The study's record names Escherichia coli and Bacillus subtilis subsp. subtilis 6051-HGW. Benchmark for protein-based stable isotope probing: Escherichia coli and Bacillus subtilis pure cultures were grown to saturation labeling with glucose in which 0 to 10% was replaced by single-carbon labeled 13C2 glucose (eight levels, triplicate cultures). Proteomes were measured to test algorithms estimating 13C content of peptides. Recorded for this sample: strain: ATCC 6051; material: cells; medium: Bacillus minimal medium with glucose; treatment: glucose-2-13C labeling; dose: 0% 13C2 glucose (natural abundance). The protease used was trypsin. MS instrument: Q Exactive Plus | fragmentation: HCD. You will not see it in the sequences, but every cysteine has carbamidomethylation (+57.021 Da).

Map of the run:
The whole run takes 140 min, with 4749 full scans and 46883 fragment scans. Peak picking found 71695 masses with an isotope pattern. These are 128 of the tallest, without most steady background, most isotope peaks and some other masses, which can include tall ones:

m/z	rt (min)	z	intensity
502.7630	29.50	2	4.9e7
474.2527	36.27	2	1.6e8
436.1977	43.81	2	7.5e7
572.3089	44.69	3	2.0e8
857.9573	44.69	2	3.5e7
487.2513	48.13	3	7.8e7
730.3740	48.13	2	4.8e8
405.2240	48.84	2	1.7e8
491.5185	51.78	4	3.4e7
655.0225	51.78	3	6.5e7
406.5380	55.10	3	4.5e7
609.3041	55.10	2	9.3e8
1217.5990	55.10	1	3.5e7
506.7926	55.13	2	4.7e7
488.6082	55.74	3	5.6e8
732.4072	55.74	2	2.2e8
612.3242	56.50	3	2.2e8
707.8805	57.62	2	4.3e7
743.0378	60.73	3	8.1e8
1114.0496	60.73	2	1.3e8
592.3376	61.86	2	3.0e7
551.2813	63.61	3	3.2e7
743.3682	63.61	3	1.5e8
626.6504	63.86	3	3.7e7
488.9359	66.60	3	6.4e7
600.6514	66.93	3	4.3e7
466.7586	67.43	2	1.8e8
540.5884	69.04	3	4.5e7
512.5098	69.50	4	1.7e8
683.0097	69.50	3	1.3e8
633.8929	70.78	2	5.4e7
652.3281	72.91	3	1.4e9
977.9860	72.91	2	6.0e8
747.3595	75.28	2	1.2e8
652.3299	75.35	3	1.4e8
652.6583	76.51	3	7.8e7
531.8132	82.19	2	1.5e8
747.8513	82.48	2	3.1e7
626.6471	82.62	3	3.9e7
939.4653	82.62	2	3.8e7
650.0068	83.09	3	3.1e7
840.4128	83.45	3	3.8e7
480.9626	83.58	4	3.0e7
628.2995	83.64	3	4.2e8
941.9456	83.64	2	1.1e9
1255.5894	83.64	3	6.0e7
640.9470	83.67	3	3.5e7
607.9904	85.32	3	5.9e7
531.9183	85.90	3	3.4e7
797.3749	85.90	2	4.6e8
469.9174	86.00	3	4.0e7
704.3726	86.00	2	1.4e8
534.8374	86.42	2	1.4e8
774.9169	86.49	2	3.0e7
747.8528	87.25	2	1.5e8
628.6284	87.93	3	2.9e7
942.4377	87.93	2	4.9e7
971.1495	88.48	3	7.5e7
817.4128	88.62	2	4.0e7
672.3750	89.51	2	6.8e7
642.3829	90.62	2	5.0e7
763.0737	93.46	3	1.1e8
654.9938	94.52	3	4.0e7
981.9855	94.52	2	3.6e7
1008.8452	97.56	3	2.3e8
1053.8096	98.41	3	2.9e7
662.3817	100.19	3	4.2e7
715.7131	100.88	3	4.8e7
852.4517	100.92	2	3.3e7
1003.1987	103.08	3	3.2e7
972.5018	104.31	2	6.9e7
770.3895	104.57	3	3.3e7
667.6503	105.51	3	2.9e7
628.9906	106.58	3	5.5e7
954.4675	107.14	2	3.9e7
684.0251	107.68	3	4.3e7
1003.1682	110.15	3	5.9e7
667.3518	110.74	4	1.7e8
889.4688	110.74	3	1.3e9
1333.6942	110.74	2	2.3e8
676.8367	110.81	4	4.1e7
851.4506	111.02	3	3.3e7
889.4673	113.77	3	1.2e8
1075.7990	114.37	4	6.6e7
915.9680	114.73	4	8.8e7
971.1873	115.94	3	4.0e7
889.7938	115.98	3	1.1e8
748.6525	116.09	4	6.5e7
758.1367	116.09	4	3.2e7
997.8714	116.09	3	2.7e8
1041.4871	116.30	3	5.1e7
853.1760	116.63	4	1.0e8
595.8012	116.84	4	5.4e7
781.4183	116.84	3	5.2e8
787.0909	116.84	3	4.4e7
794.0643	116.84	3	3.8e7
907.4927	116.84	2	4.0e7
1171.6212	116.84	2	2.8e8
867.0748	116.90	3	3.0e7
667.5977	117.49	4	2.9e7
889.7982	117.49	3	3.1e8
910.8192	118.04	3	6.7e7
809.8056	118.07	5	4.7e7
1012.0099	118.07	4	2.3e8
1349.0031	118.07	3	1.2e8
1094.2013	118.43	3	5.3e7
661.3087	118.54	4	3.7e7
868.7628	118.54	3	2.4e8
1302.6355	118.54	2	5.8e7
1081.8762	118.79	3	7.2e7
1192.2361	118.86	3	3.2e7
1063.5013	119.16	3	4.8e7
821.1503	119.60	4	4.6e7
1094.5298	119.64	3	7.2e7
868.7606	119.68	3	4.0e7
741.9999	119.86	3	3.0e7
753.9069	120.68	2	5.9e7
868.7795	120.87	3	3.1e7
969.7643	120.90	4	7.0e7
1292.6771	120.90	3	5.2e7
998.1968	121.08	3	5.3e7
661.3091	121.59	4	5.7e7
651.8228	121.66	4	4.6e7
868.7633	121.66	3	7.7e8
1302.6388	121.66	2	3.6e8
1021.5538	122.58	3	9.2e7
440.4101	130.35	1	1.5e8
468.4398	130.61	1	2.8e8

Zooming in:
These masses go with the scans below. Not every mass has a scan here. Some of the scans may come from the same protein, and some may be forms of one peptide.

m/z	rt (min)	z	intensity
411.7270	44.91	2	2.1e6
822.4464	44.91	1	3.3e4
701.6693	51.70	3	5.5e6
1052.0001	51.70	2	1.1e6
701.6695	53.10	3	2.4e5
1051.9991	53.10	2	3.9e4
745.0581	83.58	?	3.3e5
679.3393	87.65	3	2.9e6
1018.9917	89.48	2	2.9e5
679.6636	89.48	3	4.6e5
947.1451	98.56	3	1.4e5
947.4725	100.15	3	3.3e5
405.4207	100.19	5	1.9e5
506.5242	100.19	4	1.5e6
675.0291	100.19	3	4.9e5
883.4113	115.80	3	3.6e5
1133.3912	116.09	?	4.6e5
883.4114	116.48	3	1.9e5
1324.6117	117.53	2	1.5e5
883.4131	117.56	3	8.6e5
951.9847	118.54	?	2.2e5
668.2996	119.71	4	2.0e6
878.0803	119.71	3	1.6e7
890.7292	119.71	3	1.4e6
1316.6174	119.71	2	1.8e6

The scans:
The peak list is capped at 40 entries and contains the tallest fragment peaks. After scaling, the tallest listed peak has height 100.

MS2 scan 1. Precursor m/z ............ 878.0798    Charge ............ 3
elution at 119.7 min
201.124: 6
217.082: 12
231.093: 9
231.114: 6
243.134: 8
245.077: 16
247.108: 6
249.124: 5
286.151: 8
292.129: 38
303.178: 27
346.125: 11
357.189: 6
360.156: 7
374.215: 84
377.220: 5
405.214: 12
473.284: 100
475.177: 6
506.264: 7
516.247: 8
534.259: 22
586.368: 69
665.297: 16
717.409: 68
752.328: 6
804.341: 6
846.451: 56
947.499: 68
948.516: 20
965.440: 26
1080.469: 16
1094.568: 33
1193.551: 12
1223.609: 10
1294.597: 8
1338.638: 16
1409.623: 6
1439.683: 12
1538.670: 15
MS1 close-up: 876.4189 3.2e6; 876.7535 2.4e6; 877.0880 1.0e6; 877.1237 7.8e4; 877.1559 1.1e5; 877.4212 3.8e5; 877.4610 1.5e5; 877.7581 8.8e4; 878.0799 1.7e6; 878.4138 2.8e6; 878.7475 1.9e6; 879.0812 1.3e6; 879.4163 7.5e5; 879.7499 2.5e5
First choice: SGFLEMSNVDLTDEFTEMIVAQR
Probability: 0.99
Annotated peaks: 303.178 -> y2 | 374.215 -> y3 | 473.284 -> y4 | 586.368 -> y5 | 717.409 -> y6 | 846.451 -> y7 | 947.499 -> y8 | 1094.568 -> y9 | 1223.609 -> y10 | 1338.638 -> y11 | 1439.683 -> y12 | 292.129 -> b3 | 405.214 -> b4 | 534.259 -> b5 | 665.297 -> b6 | 752.328 -> b7 | 965.440 -> b9 | 1080.469 -> b10 | 1193.551 -> b11 | 1294.597 -> b12 | 1409.623 -> b13 | 1538.670 -> b14 | 286.151 -> y2-NH3 | 357.189 -> y3-NH3 | 516.247 -> b5-H2O | 377.220 -> a4 | 506.264 -> a5 | 217.082 -> internal-TD | 231.114 -> internal-FT-H2O | 243.134 -> internal-LE | 245.077 -> internal-DE | 249.124 -> internal-FT | 346.125 -> internal-TDE

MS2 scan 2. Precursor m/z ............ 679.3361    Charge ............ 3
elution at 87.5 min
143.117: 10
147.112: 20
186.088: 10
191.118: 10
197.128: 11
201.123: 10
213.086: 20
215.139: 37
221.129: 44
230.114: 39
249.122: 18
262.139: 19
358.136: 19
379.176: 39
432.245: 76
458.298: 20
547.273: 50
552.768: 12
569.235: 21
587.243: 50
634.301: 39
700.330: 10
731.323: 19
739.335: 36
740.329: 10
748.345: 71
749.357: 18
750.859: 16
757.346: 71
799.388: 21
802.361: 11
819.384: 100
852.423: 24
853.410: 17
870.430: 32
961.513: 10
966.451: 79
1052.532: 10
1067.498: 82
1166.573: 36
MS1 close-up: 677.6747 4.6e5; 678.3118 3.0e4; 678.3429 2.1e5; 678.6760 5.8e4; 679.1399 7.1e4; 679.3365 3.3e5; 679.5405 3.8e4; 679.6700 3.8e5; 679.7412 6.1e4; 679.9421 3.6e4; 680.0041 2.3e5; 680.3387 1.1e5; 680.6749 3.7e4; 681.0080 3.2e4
First choice: TQDGGQIGIVTFANSDGLDK
Probability: 0.99
Annotated peaks: 147.112 -> y1 | 262.139 -> y2 | 432.245 -> y4 | 547.273 -> y5 | 634.301 -> y6 | 748.345 -> y7 | 819.384 -> y8 | 966.451 -> y9 | 1067.498 -> y10 | 1166.573 -> y11 | 230.114 -> b2 | 587.243 -> b6 | 700.330 -> b7 | 757.346 -> b8 | 870.430 -> b9 | 731.323 -> y7-NH3 | 802.361 -> y8-NH3 | 213.086 -> b2-NH3 | 569.235 -> b6-H2O | 739.335 -> b8-H2O | 740.329 -> b8-NH3 | 852.423 -> b9-H2O | 853.410 -> b9-NH3 | 1052.532 -> b11-H2O | 186.088 -> internal-GQ | 201.123 -> internal-VT | 221.129 -> internal-TF-CO | 249.122 -> internal-TF | 358.136 -> internal-QDGG

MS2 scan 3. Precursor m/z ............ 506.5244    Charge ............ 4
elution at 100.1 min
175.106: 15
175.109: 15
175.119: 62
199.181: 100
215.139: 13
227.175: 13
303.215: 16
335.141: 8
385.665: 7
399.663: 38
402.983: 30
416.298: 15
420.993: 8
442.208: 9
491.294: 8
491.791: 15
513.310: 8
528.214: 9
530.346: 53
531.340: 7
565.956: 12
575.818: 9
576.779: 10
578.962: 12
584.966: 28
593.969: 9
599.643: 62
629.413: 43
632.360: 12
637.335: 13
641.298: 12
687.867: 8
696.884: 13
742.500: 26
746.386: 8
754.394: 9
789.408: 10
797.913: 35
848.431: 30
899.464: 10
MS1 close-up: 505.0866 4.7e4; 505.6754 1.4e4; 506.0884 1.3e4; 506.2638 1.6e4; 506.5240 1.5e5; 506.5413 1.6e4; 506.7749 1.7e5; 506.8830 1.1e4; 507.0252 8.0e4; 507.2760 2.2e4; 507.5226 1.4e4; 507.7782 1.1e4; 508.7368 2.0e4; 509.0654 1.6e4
First choice: IITTSDEILQELVNLKR plus a calcium ion in place of two protons (+37.947 Da), site not determined
Probability: 0.90
Annotated peaks: 175.119 -> y1 | 303.215 -> y2 | 416.298 -> y3 | 530.346 -> y4 | 629.413 -> y5 | 742.500 -> y6 | 575.818 -> y9^2+ | 632.360 -> y10^2+ | 696.884 -> y11^2+ | 754.394 -> y12^2+ | 797.913 -> y13^2+ | 848.431 -> y14^2+ | 565.956 -> y14^3+ | 599.643 -> y15^3+ | 637.335 -> y16^3+ | 227.175 -> b2 | 513.310 -> y4-NH3 | 687.867 -> y11-H2O^2+ | 789.408 -> y13-NH3^2+ | 199.181 -> a2 | 215.139 -> internal-IT

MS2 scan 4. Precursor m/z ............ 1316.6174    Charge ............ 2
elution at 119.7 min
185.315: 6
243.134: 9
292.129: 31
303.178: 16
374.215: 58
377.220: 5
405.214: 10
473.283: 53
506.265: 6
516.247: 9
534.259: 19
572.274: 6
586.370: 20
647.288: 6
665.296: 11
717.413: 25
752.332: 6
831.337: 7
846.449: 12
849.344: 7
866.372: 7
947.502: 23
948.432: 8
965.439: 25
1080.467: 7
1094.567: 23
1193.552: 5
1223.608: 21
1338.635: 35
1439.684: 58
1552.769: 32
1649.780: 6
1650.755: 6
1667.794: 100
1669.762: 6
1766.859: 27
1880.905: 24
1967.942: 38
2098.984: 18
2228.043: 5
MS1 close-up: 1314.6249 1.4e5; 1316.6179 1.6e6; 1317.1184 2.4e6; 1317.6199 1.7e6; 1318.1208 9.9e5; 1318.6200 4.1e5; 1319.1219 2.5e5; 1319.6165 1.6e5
Same neutral mass as scan 1, at another charge and at about the same time. The peaks in common include scan 1's y5, y6, y7, y8, y9, y10, y11 and y12.
First choice: SGFLEMSNVDLTDEFTEMIVAQR
Probability: 0.99
Annotated peaks: 303.178 -> y2 | 374.215 -> y3 | 473.283 -> y4 | 586.370 -> y5 | 717.413 -> y6 | 846.449 -> y7 | 947.502 -> y8 | 1094.567 -> y9 | 1223.608 -> y10 | 1338.635 -> y11 | 1439.684 -> y12 | 1552.769 -> y13 | 1667.794 -> y14 | 1766.859 -> y15 | 1880.905 -> y16 | 1967.942 -> y17 | 2098.984 -> y18 | 292.129 -> b3 | 405.214 -> b4 | 534.259 -> b5 | 665.296 -> b6 | 752.332 -> b7 | 866.372 -> b8 | 965.439 -> b9 | 1080.467 -> b10 | 1193.552 -> b11 | 1649.780 -> y14-H2O | 1650.755 -> y14-NH3 | 516.247 -> b5-H2O | 647.288 -> b6-H2O | 849.344 -> b8-NH3 | 377.220 -> a4 | 506.265 -> a5 | 243.134 -> internal-LE

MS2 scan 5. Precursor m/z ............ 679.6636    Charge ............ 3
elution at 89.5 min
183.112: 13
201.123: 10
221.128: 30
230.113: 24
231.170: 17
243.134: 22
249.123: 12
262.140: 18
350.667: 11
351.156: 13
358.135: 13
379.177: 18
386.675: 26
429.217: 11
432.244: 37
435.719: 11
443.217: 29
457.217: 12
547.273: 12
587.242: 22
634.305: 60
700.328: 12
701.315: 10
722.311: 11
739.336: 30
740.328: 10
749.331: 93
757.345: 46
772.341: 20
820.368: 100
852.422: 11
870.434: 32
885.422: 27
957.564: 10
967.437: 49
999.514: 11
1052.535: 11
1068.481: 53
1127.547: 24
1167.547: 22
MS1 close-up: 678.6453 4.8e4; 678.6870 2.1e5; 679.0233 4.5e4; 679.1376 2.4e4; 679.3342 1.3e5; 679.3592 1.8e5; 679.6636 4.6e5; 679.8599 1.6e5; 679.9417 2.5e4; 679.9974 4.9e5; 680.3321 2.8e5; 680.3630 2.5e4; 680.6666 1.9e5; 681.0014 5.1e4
Relative to scan 2, the neutral mass is about 0.98 Da heavier. Recurring here: that scan's b6, b7, b8, b9, y2, y4, y5 and y6. Moved by the same mass: that scan's y7 to 749.331, y8 to 820.368, y9 to 967.437, y10 to 1068.481, y11 to 1167.547.
First choice: TQDGGQIGIVTFAN[+0.9840]SDGLDK
Probability: 0.99
Annotated peaks: 262.140 -> y2 | 432.244 -> y4 | 547.273 -> y5 | 634.305 -> y6 | 749.331 -> y7 | 820.368 -> y8 | 967.437 -> y9 | 1068.481 -> y10 | 1167.547 -> y11 | 230.113 -> b2 | 587.242 -> b6 | 700.328 -> b7 | 757.345 -> b8 | 870.434 -> b9 | 739.336 -> b8-H2O | 740.328 -> b8-NH3 | 852.422 -> b9-H2O | 1052.535 -> b11-H2O | 183.112 -> internal-VT-H2O | 201.123 -> internal-VT | 221.128 -> internal-TF-CO | 249.123 -> internal-TF | 358.135 -> internal-QDGG

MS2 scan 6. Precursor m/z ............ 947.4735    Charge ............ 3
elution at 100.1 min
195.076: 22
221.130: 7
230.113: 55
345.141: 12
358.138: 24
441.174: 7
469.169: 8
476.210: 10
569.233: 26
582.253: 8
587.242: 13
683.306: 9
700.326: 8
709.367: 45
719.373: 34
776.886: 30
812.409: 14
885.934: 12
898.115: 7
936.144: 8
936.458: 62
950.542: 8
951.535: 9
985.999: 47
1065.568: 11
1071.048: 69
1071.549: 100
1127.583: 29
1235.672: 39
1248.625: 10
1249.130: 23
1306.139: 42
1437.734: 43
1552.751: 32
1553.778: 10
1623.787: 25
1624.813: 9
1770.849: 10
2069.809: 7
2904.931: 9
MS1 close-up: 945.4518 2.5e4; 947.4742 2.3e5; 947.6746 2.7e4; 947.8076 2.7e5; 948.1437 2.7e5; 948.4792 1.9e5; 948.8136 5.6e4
Relative to scan 5, the neutral mass is about 803.43 Da heavier. The peaks in common include that scan's b2, b6 and b7. Shifted by that mass: scan 5's y2 to 1065.568 (y9 here), y4 to 1235.672 (y11 here), y6 to 1437.734 (y13 here), y7 to 1552.751 (y14 here), y8 to 1623.787 (y15 here).
First choice: TQDGGQIGIVTFAN[+0.9840]SDGLDKIGSNLYR
Probability: 0.99
Annotated peaks: 709.367 -> y6 | 950.542 -> y8 | 1065.568 -> y9 | 1235.672 -> y11 | 1437.734 -> y13 | 719.373 -> y13^2+ | 1552.751 -> y14 | 776.886 -> y14^2+ | 1623.787 -> y15 | 812.409 -> y15^2+ | 1770.849 -> y16 | 885.934 -> y16^2+ | 936.458 -> y17^2+ | 985.999 -> y18^2+ | 1071.048 -> y20^2+ | 1127.583 -> y21^2+ | 1248.625 -> y24^2+ | 1306.139 -> y25^2+ | 230.113 -> b2 | 345.141 -> b3 | 587.242 -> b6 | 700.326 -> b7 | 441.174 -> b5-H2O | 569.233 -> b6-H2O | 683.306 -> b7-NH3 | 358.138 -> internal-QDGG | 1071.549 -> y20^2+ isotope | 1249.130 -> y24^2+ isotope

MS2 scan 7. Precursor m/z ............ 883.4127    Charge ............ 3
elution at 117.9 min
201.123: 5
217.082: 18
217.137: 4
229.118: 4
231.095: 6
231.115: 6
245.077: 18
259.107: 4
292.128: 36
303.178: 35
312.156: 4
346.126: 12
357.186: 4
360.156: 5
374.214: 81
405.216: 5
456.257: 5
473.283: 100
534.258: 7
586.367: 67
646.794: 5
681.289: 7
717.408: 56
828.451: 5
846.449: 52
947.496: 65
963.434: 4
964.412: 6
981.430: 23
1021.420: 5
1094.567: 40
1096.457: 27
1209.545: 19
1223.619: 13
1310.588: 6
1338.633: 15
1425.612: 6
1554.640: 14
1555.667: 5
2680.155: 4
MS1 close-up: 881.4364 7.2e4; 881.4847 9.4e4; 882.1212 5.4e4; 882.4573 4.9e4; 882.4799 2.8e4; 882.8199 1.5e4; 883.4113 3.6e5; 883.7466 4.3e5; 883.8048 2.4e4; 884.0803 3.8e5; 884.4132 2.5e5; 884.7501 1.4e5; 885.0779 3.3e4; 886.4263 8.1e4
Relative to scan 4, the neutral mass is about 16.00 Da heavier. Shared peaks include scan 4's y4, y5, y6, y7, y8, y9, y10 and y11. Moved by the same mass: scan 4's b6 to 681.289, b9 to 981.430, b10 to 1096.457, b11 to 1209.545.
First choice: SGFLEM[+15.9949]SNVDLTDEFTEMIVAQR
Probability: 0.99
Annotated peaks: 303.178 -> y2 | 374.214 -> y3 | 473.283 -> y4 | 586.367 -> y5 | 717.408 -> y6 | 846.449 -> y7 | 947.496 -> y8 | 1094.567 -> y9 | 1223.619 -> y10 | 1338.633 -> y11 | 292.128 -> b3 | 405.216 -> b4 | 534.258 -> b5 | 681.289 -> b6 | 981.430 -> b9 | 1096.457 -> b10 | 1209.545 -> b11 | 1310.588 -> b12 | 1425.612 -> b13 | 357.186 -> y3-NH3 | 456.257 -> y4-NH3 | 963.434 -> b9-H2O | 964.412 -> b9-NH3 | 201.123 -> internal-DL-CO | 217.082 -> internal-TD | 229.118 -> internal-DL | 231.095 -> internal-TE | 245.077 -> internal-DE | 346.126 -> internal-TDE

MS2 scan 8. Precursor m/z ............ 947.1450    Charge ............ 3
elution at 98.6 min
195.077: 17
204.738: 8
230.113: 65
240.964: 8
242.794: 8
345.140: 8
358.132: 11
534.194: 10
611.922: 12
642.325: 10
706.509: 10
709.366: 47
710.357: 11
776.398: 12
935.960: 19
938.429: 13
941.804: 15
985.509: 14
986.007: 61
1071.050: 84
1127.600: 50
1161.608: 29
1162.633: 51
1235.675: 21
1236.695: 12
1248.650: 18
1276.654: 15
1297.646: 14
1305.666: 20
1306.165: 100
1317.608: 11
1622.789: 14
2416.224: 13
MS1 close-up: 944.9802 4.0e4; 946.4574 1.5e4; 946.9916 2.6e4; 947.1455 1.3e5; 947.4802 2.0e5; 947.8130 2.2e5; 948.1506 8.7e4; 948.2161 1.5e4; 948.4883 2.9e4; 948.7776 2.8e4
Against scan 6, the neutral mass is about 0.99 Da lighter. Recurring here: scan 6's b2, b3, y6 and y11. Moved by the same mass, divided by the ion's charge: that scan's y14^2+ to 776.398, y15 to 1622.789, y17^2+ to 935.960, y18^2+ to 985.509, y25^2+ to 1305.666.
First choice: TQDGGQIGIVTFANSDGLDKIGSNLYR
Probability: 0.90
Annotated peaks: 709.366 -> y6 | 1235.675 -> y11 | 776.398 -> y14^2+ | 1622.789 -> y15 | 935.960 -> y17^2+ | 985.509 -> y18^2+ | 1305.666 -> y25^2+ | 230.113 -> b2 | 345.140 -> b3 | 1161.608 -> y10-NH3 | 710.357 -> y13-H2O^2+

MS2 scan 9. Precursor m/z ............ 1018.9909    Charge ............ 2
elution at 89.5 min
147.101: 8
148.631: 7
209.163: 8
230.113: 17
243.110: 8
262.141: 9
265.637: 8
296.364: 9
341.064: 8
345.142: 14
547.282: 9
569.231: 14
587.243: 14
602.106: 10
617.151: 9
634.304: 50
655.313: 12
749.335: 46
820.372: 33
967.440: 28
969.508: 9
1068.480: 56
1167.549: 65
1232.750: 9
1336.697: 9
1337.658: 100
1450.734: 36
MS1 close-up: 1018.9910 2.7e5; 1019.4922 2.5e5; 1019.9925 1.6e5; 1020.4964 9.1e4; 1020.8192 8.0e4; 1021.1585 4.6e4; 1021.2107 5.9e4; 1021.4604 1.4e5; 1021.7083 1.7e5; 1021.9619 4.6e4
The same neutral mass as scan 5, at another charge and at about the same time. The peaks in common include scan 5's y2, y5, y6, y7, y8, y9, y10 and y11.
First choice: TQDGGQIGIVTFAN[+0.9840]SDGLDK
Probability: 0.99
Annotated peaks: 262.141 -> y2 | 547.282 -> y5 | 634.304 -> y6 | 749.335 -> y7 | 820.372 -> y8 | 967.440 -> y9 | 1068.480 -> y10 | 1167.549 -> y11 | 1337.658 -> y13 | 1450.734 -> y14 | 230.113 -> b2 | 345.142 -> b3 | 587.243 -> b6 | 969.508 -> b10 | 569.231 -> b6-H2O | 243.110 -> internal-GGQ

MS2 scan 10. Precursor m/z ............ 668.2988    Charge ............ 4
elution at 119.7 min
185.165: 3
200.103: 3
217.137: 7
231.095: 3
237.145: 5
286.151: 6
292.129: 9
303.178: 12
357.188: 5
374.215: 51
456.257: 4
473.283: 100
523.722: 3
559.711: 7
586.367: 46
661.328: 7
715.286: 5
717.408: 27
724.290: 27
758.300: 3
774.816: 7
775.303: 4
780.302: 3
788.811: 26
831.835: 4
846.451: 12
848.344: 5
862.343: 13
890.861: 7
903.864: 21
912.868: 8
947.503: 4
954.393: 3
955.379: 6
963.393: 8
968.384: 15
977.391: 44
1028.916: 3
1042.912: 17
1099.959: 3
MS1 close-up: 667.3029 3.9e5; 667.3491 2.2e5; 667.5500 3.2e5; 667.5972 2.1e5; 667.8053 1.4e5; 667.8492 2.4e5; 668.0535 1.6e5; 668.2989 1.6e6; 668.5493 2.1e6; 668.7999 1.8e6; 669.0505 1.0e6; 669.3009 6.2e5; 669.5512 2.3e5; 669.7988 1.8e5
First choice: SGFLEMSNVDLTDEFTEMIVAQR and a calcium ion in place of two protons (+37.947 Da), position not fixed by the fragments
Probability: 0.40
Also possible: another sequence or form (0.60)
Annotated peaks: 303.178 -> y2 | 374.215 -> y3 | 473.283 -> y4 | 237.145 -> y4^2+ | 586.367 -> y5 | 717.408 -> y6 | 846.451 -> y7 | 947.503 -> y8 | 292.129 -> b3 | 286.151 -> y2-NH3 | 357.188 -> y3-NH3 | 456.257 -> y4-NH3 | 200.103 -> internal-AQ

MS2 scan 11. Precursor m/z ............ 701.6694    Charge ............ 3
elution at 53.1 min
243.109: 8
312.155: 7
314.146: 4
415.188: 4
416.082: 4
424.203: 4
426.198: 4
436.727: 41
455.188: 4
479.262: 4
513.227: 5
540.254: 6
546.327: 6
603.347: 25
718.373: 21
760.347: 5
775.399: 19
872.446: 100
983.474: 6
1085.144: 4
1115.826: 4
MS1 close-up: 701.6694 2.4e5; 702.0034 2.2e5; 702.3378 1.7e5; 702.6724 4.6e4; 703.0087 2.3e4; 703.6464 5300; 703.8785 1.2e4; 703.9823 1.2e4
First choice: ESLNSGTASAANQPGDGGTGALK
Probability: 0.90
Annotated peaks: 546.327 -> y6 | 603.347 -> y7 | 718.373 -> y8 | 775.399 -> y9 | 872.446 -> y10 | 436.727 -> y10^2+ | 760.347 -> b8 | 983.474 -> y11-NH3 | 312.155 -> b3-H2O | 426.198 -> b4-H2O | 513.227 -> b5-H2O | 243.109 -> internal-NQ | 314.146 -> internal-ANQ

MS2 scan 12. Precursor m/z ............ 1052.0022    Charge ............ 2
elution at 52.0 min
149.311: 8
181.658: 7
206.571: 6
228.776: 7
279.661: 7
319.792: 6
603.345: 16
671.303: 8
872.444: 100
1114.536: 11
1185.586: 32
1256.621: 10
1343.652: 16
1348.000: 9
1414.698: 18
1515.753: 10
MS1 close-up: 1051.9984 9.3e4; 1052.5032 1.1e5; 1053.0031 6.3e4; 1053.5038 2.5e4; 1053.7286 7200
First choice: ESLNSGTASAANQPGDGGTGALK
Probability: 0.90
Annotated peaks: 603.345 -> y7 | 872.444 -> y10 | 1114.536 -> y12 | 1185.586 -> y13 | 1256.621 -> y14 | 1343.652 -> y15 | 1414.698 -> y16 | 1515.753 -> y17 | 671.303 -> b7-H2O

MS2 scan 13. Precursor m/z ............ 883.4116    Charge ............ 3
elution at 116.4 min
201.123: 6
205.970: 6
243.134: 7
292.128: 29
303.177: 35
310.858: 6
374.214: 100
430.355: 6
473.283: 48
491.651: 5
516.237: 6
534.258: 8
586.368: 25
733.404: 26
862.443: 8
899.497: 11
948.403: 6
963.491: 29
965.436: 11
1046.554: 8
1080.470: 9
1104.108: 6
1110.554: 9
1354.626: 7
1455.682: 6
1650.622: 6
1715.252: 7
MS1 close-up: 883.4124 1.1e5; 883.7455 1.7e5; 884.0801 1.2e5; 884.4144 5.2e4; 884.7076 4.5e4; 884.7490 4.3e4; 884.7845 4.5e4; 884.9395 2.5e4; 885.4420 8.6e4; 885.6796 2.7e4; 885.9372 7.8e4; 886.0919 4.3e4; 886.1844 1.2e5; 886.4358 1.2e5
The same precursor as scan 7. A modification may sit on another residue here, which would move the fragments between the two sites. Shared peaks include scan 7's b3, b5, y2, y3, y4 and y5.
First choice: SGFLEMSNVDLTDEFTEM[+15.9949]IVAQR
Probability: 0.99
Annotated peaks: 303.177 -> y2 | 374.214 -> y3 | 473.283 -> y4 | 586.368 -> y5 | 733.404 -> y6 | 862.443 -> y7 | 963.491 -> y8 | 1110.554 -> y9 | 1354.626 -> y11 | 1455.682 -> y12 | 292.128 -> b3 | 534.258 -> b5 | 965.436 -> b9 | 1080.470 -> b10 | 899.497 -> y8-CH4SO | 1046.554 -> y9-CH4SO | 948.403 -> b9-NH3 | 243.134 -> internal-LE

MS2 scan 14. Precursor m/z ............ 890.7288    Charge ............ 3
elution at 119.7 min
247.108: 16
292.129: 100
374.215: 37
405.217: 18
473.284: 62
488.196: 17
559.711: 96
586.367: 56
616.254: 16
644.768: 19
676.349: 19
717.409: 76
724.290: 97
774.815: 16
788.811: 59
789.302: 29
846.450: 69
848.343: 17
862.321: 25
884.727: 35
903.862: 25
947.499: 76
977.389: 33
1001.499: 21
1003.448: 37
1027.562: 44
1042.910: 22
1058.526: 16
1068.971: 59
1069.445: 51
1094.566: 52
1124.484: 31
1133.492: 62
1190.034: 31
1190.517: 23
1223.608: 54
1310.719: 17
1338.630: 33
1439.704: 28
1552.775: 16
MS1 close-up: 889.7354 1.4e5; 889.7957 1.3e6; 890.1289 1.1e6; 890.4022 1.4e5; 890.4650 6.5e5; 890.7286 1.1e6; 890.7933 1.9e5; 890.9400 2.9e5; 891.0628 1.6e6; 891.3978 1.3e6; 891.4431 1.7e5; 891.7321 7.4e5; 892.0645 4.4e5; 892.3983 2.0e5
Against scan 4, the neutral mass is about 37.94 Da heavier. The peaks in common include scan 4's y6, y7, y8, y9, y10, y11, y12 and y13.
First choice: SGFLEMSNVDLTDEFTEMIVAQR plus a calcium ion in place of two protons (+37.947 Da), site not determined
Probability: 0.90
Annotated peaks: 374.215 -> y3 | 473.284 -> y4 | 586.367 -> y5 | 717.409 -> y6 | 846.450 -> y7 | 947.499 -> y8 | 1094.566 -> y9 | 1223.608 -> y10 | 1338.630 -> y11 | 1439.704 -> y12 | 1552.775 -> y13 | 1003.448 -> y17^2+ | 1068.971 -> y18^2+ | 1133.492 -> y19^2+ | 1190.034 -> y20^2+ | 292.129 -> b3 | 405.217 -> b4 | 1124.484 -> y19-H2O^2+ | 884.727 -> prec-H2O^3+

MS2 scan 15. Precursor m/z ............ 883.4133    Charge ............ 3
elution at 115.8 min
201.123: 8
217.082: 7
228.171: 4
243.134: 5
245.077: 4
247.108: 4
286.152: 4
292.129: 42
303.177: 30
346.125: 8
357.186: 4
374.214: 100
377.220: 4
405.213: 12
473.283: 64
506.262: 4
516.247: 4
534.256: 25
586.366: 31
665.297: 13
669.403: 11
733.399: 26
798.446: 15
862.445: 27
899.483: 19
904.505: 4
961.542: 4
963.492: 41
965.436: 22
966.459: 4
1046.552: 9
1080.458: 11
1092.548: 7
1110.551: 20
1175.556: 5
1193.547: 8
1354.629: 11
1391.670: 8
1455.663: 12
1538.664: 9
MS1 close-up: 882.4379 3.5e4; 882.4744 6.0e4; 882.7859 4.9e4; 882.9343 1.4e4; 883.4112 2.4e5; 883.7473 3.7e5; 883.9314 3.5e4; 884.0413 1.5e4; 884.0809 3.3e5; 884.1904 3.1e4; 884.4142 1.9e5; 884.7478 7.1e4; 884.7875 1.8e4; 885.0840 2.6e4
Same precursor as scan 7, but 2 min earlier. A modification may sit on another residue here, which would move the fragments between the two sites. The peaks in common include that scan's b3, b4, b5, y2, y3, y4 and y5.
First choice: SGFLEMSNVDLTDEFTEM[+15.9949]IVAQR
Probability: 0.99
Annotated peaks: 303.177 -> y2 | 374.214 -> y3 | 473.283 -> y4 | 586.366 -> y5 | 733.399 -> y6 | 862.445 -> y7 | 963.492 -> y8 | 1110.551 -> y9 | 1354.629 -> y11 | 1455.663 -> y12 | 292.129 -> b3 | 405.213 -> b4 | 534.256 -> b5 | 665.297 -> b6 | 965.436 -> b9 | 1080.458 -> b10 | 1193.547 -> b11 | 1538.664 -> b14 | 286.152 -> y2-NH3 | 357.186 -> y3-NH3 | 669.403 -> y6-CH4SO | 798.446 -> y7-CH4SO | 1092.548 -> y9-H2O | 1391.670 -> y12-CH4SO | 516.247 -> b5-H2O | 377.220 -> a4 | 506.262 -> a5 | 217.082 -> internal-TD | 243.134 -> internal-LE | 245.077 -> internal-DE | 346.125 -> internal-TDE

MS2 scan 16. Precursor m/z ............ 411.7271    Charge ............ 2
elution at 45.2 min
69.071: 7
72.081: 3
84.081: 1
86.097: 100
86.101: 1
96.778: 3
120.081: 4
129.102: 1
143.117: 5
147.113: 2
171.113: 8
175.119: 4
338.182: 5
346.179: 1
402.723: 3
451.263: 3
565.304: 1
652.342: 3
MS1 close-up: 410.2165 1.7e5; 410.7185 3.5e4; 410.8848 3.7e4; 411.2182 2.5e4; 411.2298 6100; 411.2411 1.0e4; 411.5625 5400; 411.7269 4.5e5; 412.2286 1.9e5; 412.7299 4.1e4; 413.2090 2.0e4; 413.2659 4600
First choice: IGSNLYR
Probability: 0.99
Annotated peaks: 175.119 -> y1 | 338.182 -> y2 | 451.263 -> y3 | 565.304 -> y4 | 652.342 -> y5 | 171.113 -> b2 | 346.179 -> y6-H2O^2+ | 143.117 -> a2 | 402.723 -> prec-H2O^2+ | 86.097 -> imm. L/I

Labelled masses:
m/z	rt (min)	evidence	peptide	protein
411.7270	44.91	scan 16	IGSNLYR	flgG
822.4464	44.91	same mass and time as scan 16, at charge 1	IGSNLYR	flgG
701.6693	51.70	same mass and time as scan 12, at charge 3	ESLNSGTASAANQPGDGGTGALK	flgG
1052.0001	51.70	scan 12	ESLNSGTASAANQPGDGGTGALK	flgG
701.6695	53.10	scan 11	ESLNSGTASAANQPGDGGTGALK	flgG
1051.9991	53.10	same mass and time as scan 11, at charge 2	ESLNSGTASAANQPGDGGTGALK	flgG
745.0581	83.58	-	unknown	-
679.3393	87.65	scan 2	TQDGGQIGIVTFANSDGLDK	flgG
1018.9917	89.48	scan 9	TQDGGQIGIVTFAN[+0.9840]SDGLDK	flgG
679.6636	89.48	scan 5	TQDGGQIGIVTFAN[+0.9840]SDGLDK	flgG
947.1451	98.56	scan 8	TQDGGQIGIVTFANSDGLDKIGSNLYR	flgG
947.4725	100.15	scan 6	TQDGGQIGIVTFAN[+0.9840]SDGLDKIGSNLYR	flgG
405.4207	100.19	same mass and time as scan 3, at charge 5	IITTSDEILQELVNLKR plus a calcium ion in place of two protons (+37.947 Da), site not determined	flgG
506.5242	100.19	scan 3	IITTSDEILQELVNLKR with a calcium ion in place of two protons (+37.947 Da); the site is not settled	flgG
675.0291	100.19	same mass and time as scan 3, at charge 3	IITTSDEILQELVNLKR, carrying a calcium ion in place of two protons (+37.947 Da) at an undetermined site	flgG
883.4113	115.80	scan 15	SGFLEMSNVDLTDEFTEM[+15.9949]IVAQR	flgG
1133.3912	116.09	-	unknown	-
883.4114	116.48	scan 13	SGFLEMSNVDLTDEFTEM[+15.9949]IVAQR	flgG
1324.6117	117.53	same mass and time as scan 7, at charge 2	SGFLEM[+15.9949]SNVDLTDEFTEMIVAQR	flgG
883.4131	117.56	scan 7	SGFLEM[+15.9949]SNVDLTDEFTEMIVAQR	flgG
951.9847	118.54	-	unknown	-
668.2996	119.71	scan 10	SGFLEMSNVDLTDEFTEMIVAQR with a calcium ion in place of two protons (+37.947 Da) (unlocalised) (only a guess)	flgG, if the peptide is right
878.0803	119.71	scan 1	SGFLEMSNVDLTDEFTEMIVAQR	flgG
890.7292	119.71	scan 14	SGFLEMSNVDLTDEFTEMIVAQR, carrying a calcium ion in place of two protons (+37.947 Da) at an undetermined site	flgG
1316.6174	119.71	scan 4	SGFLEMSNVDLTDEFTEMIVAQR	flgG

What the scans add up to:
- Scans 1, 2, 3, 4, 5, 6, 7, 8, 9, 11, 12, 13, 14, 15 and 16: 6 peptides of Flagellar basal-body rod protein FlgG (flgG, P23446). These scans cover residues 168-240 and 248-264 of its 264 residues. Scan 10 may belong here too.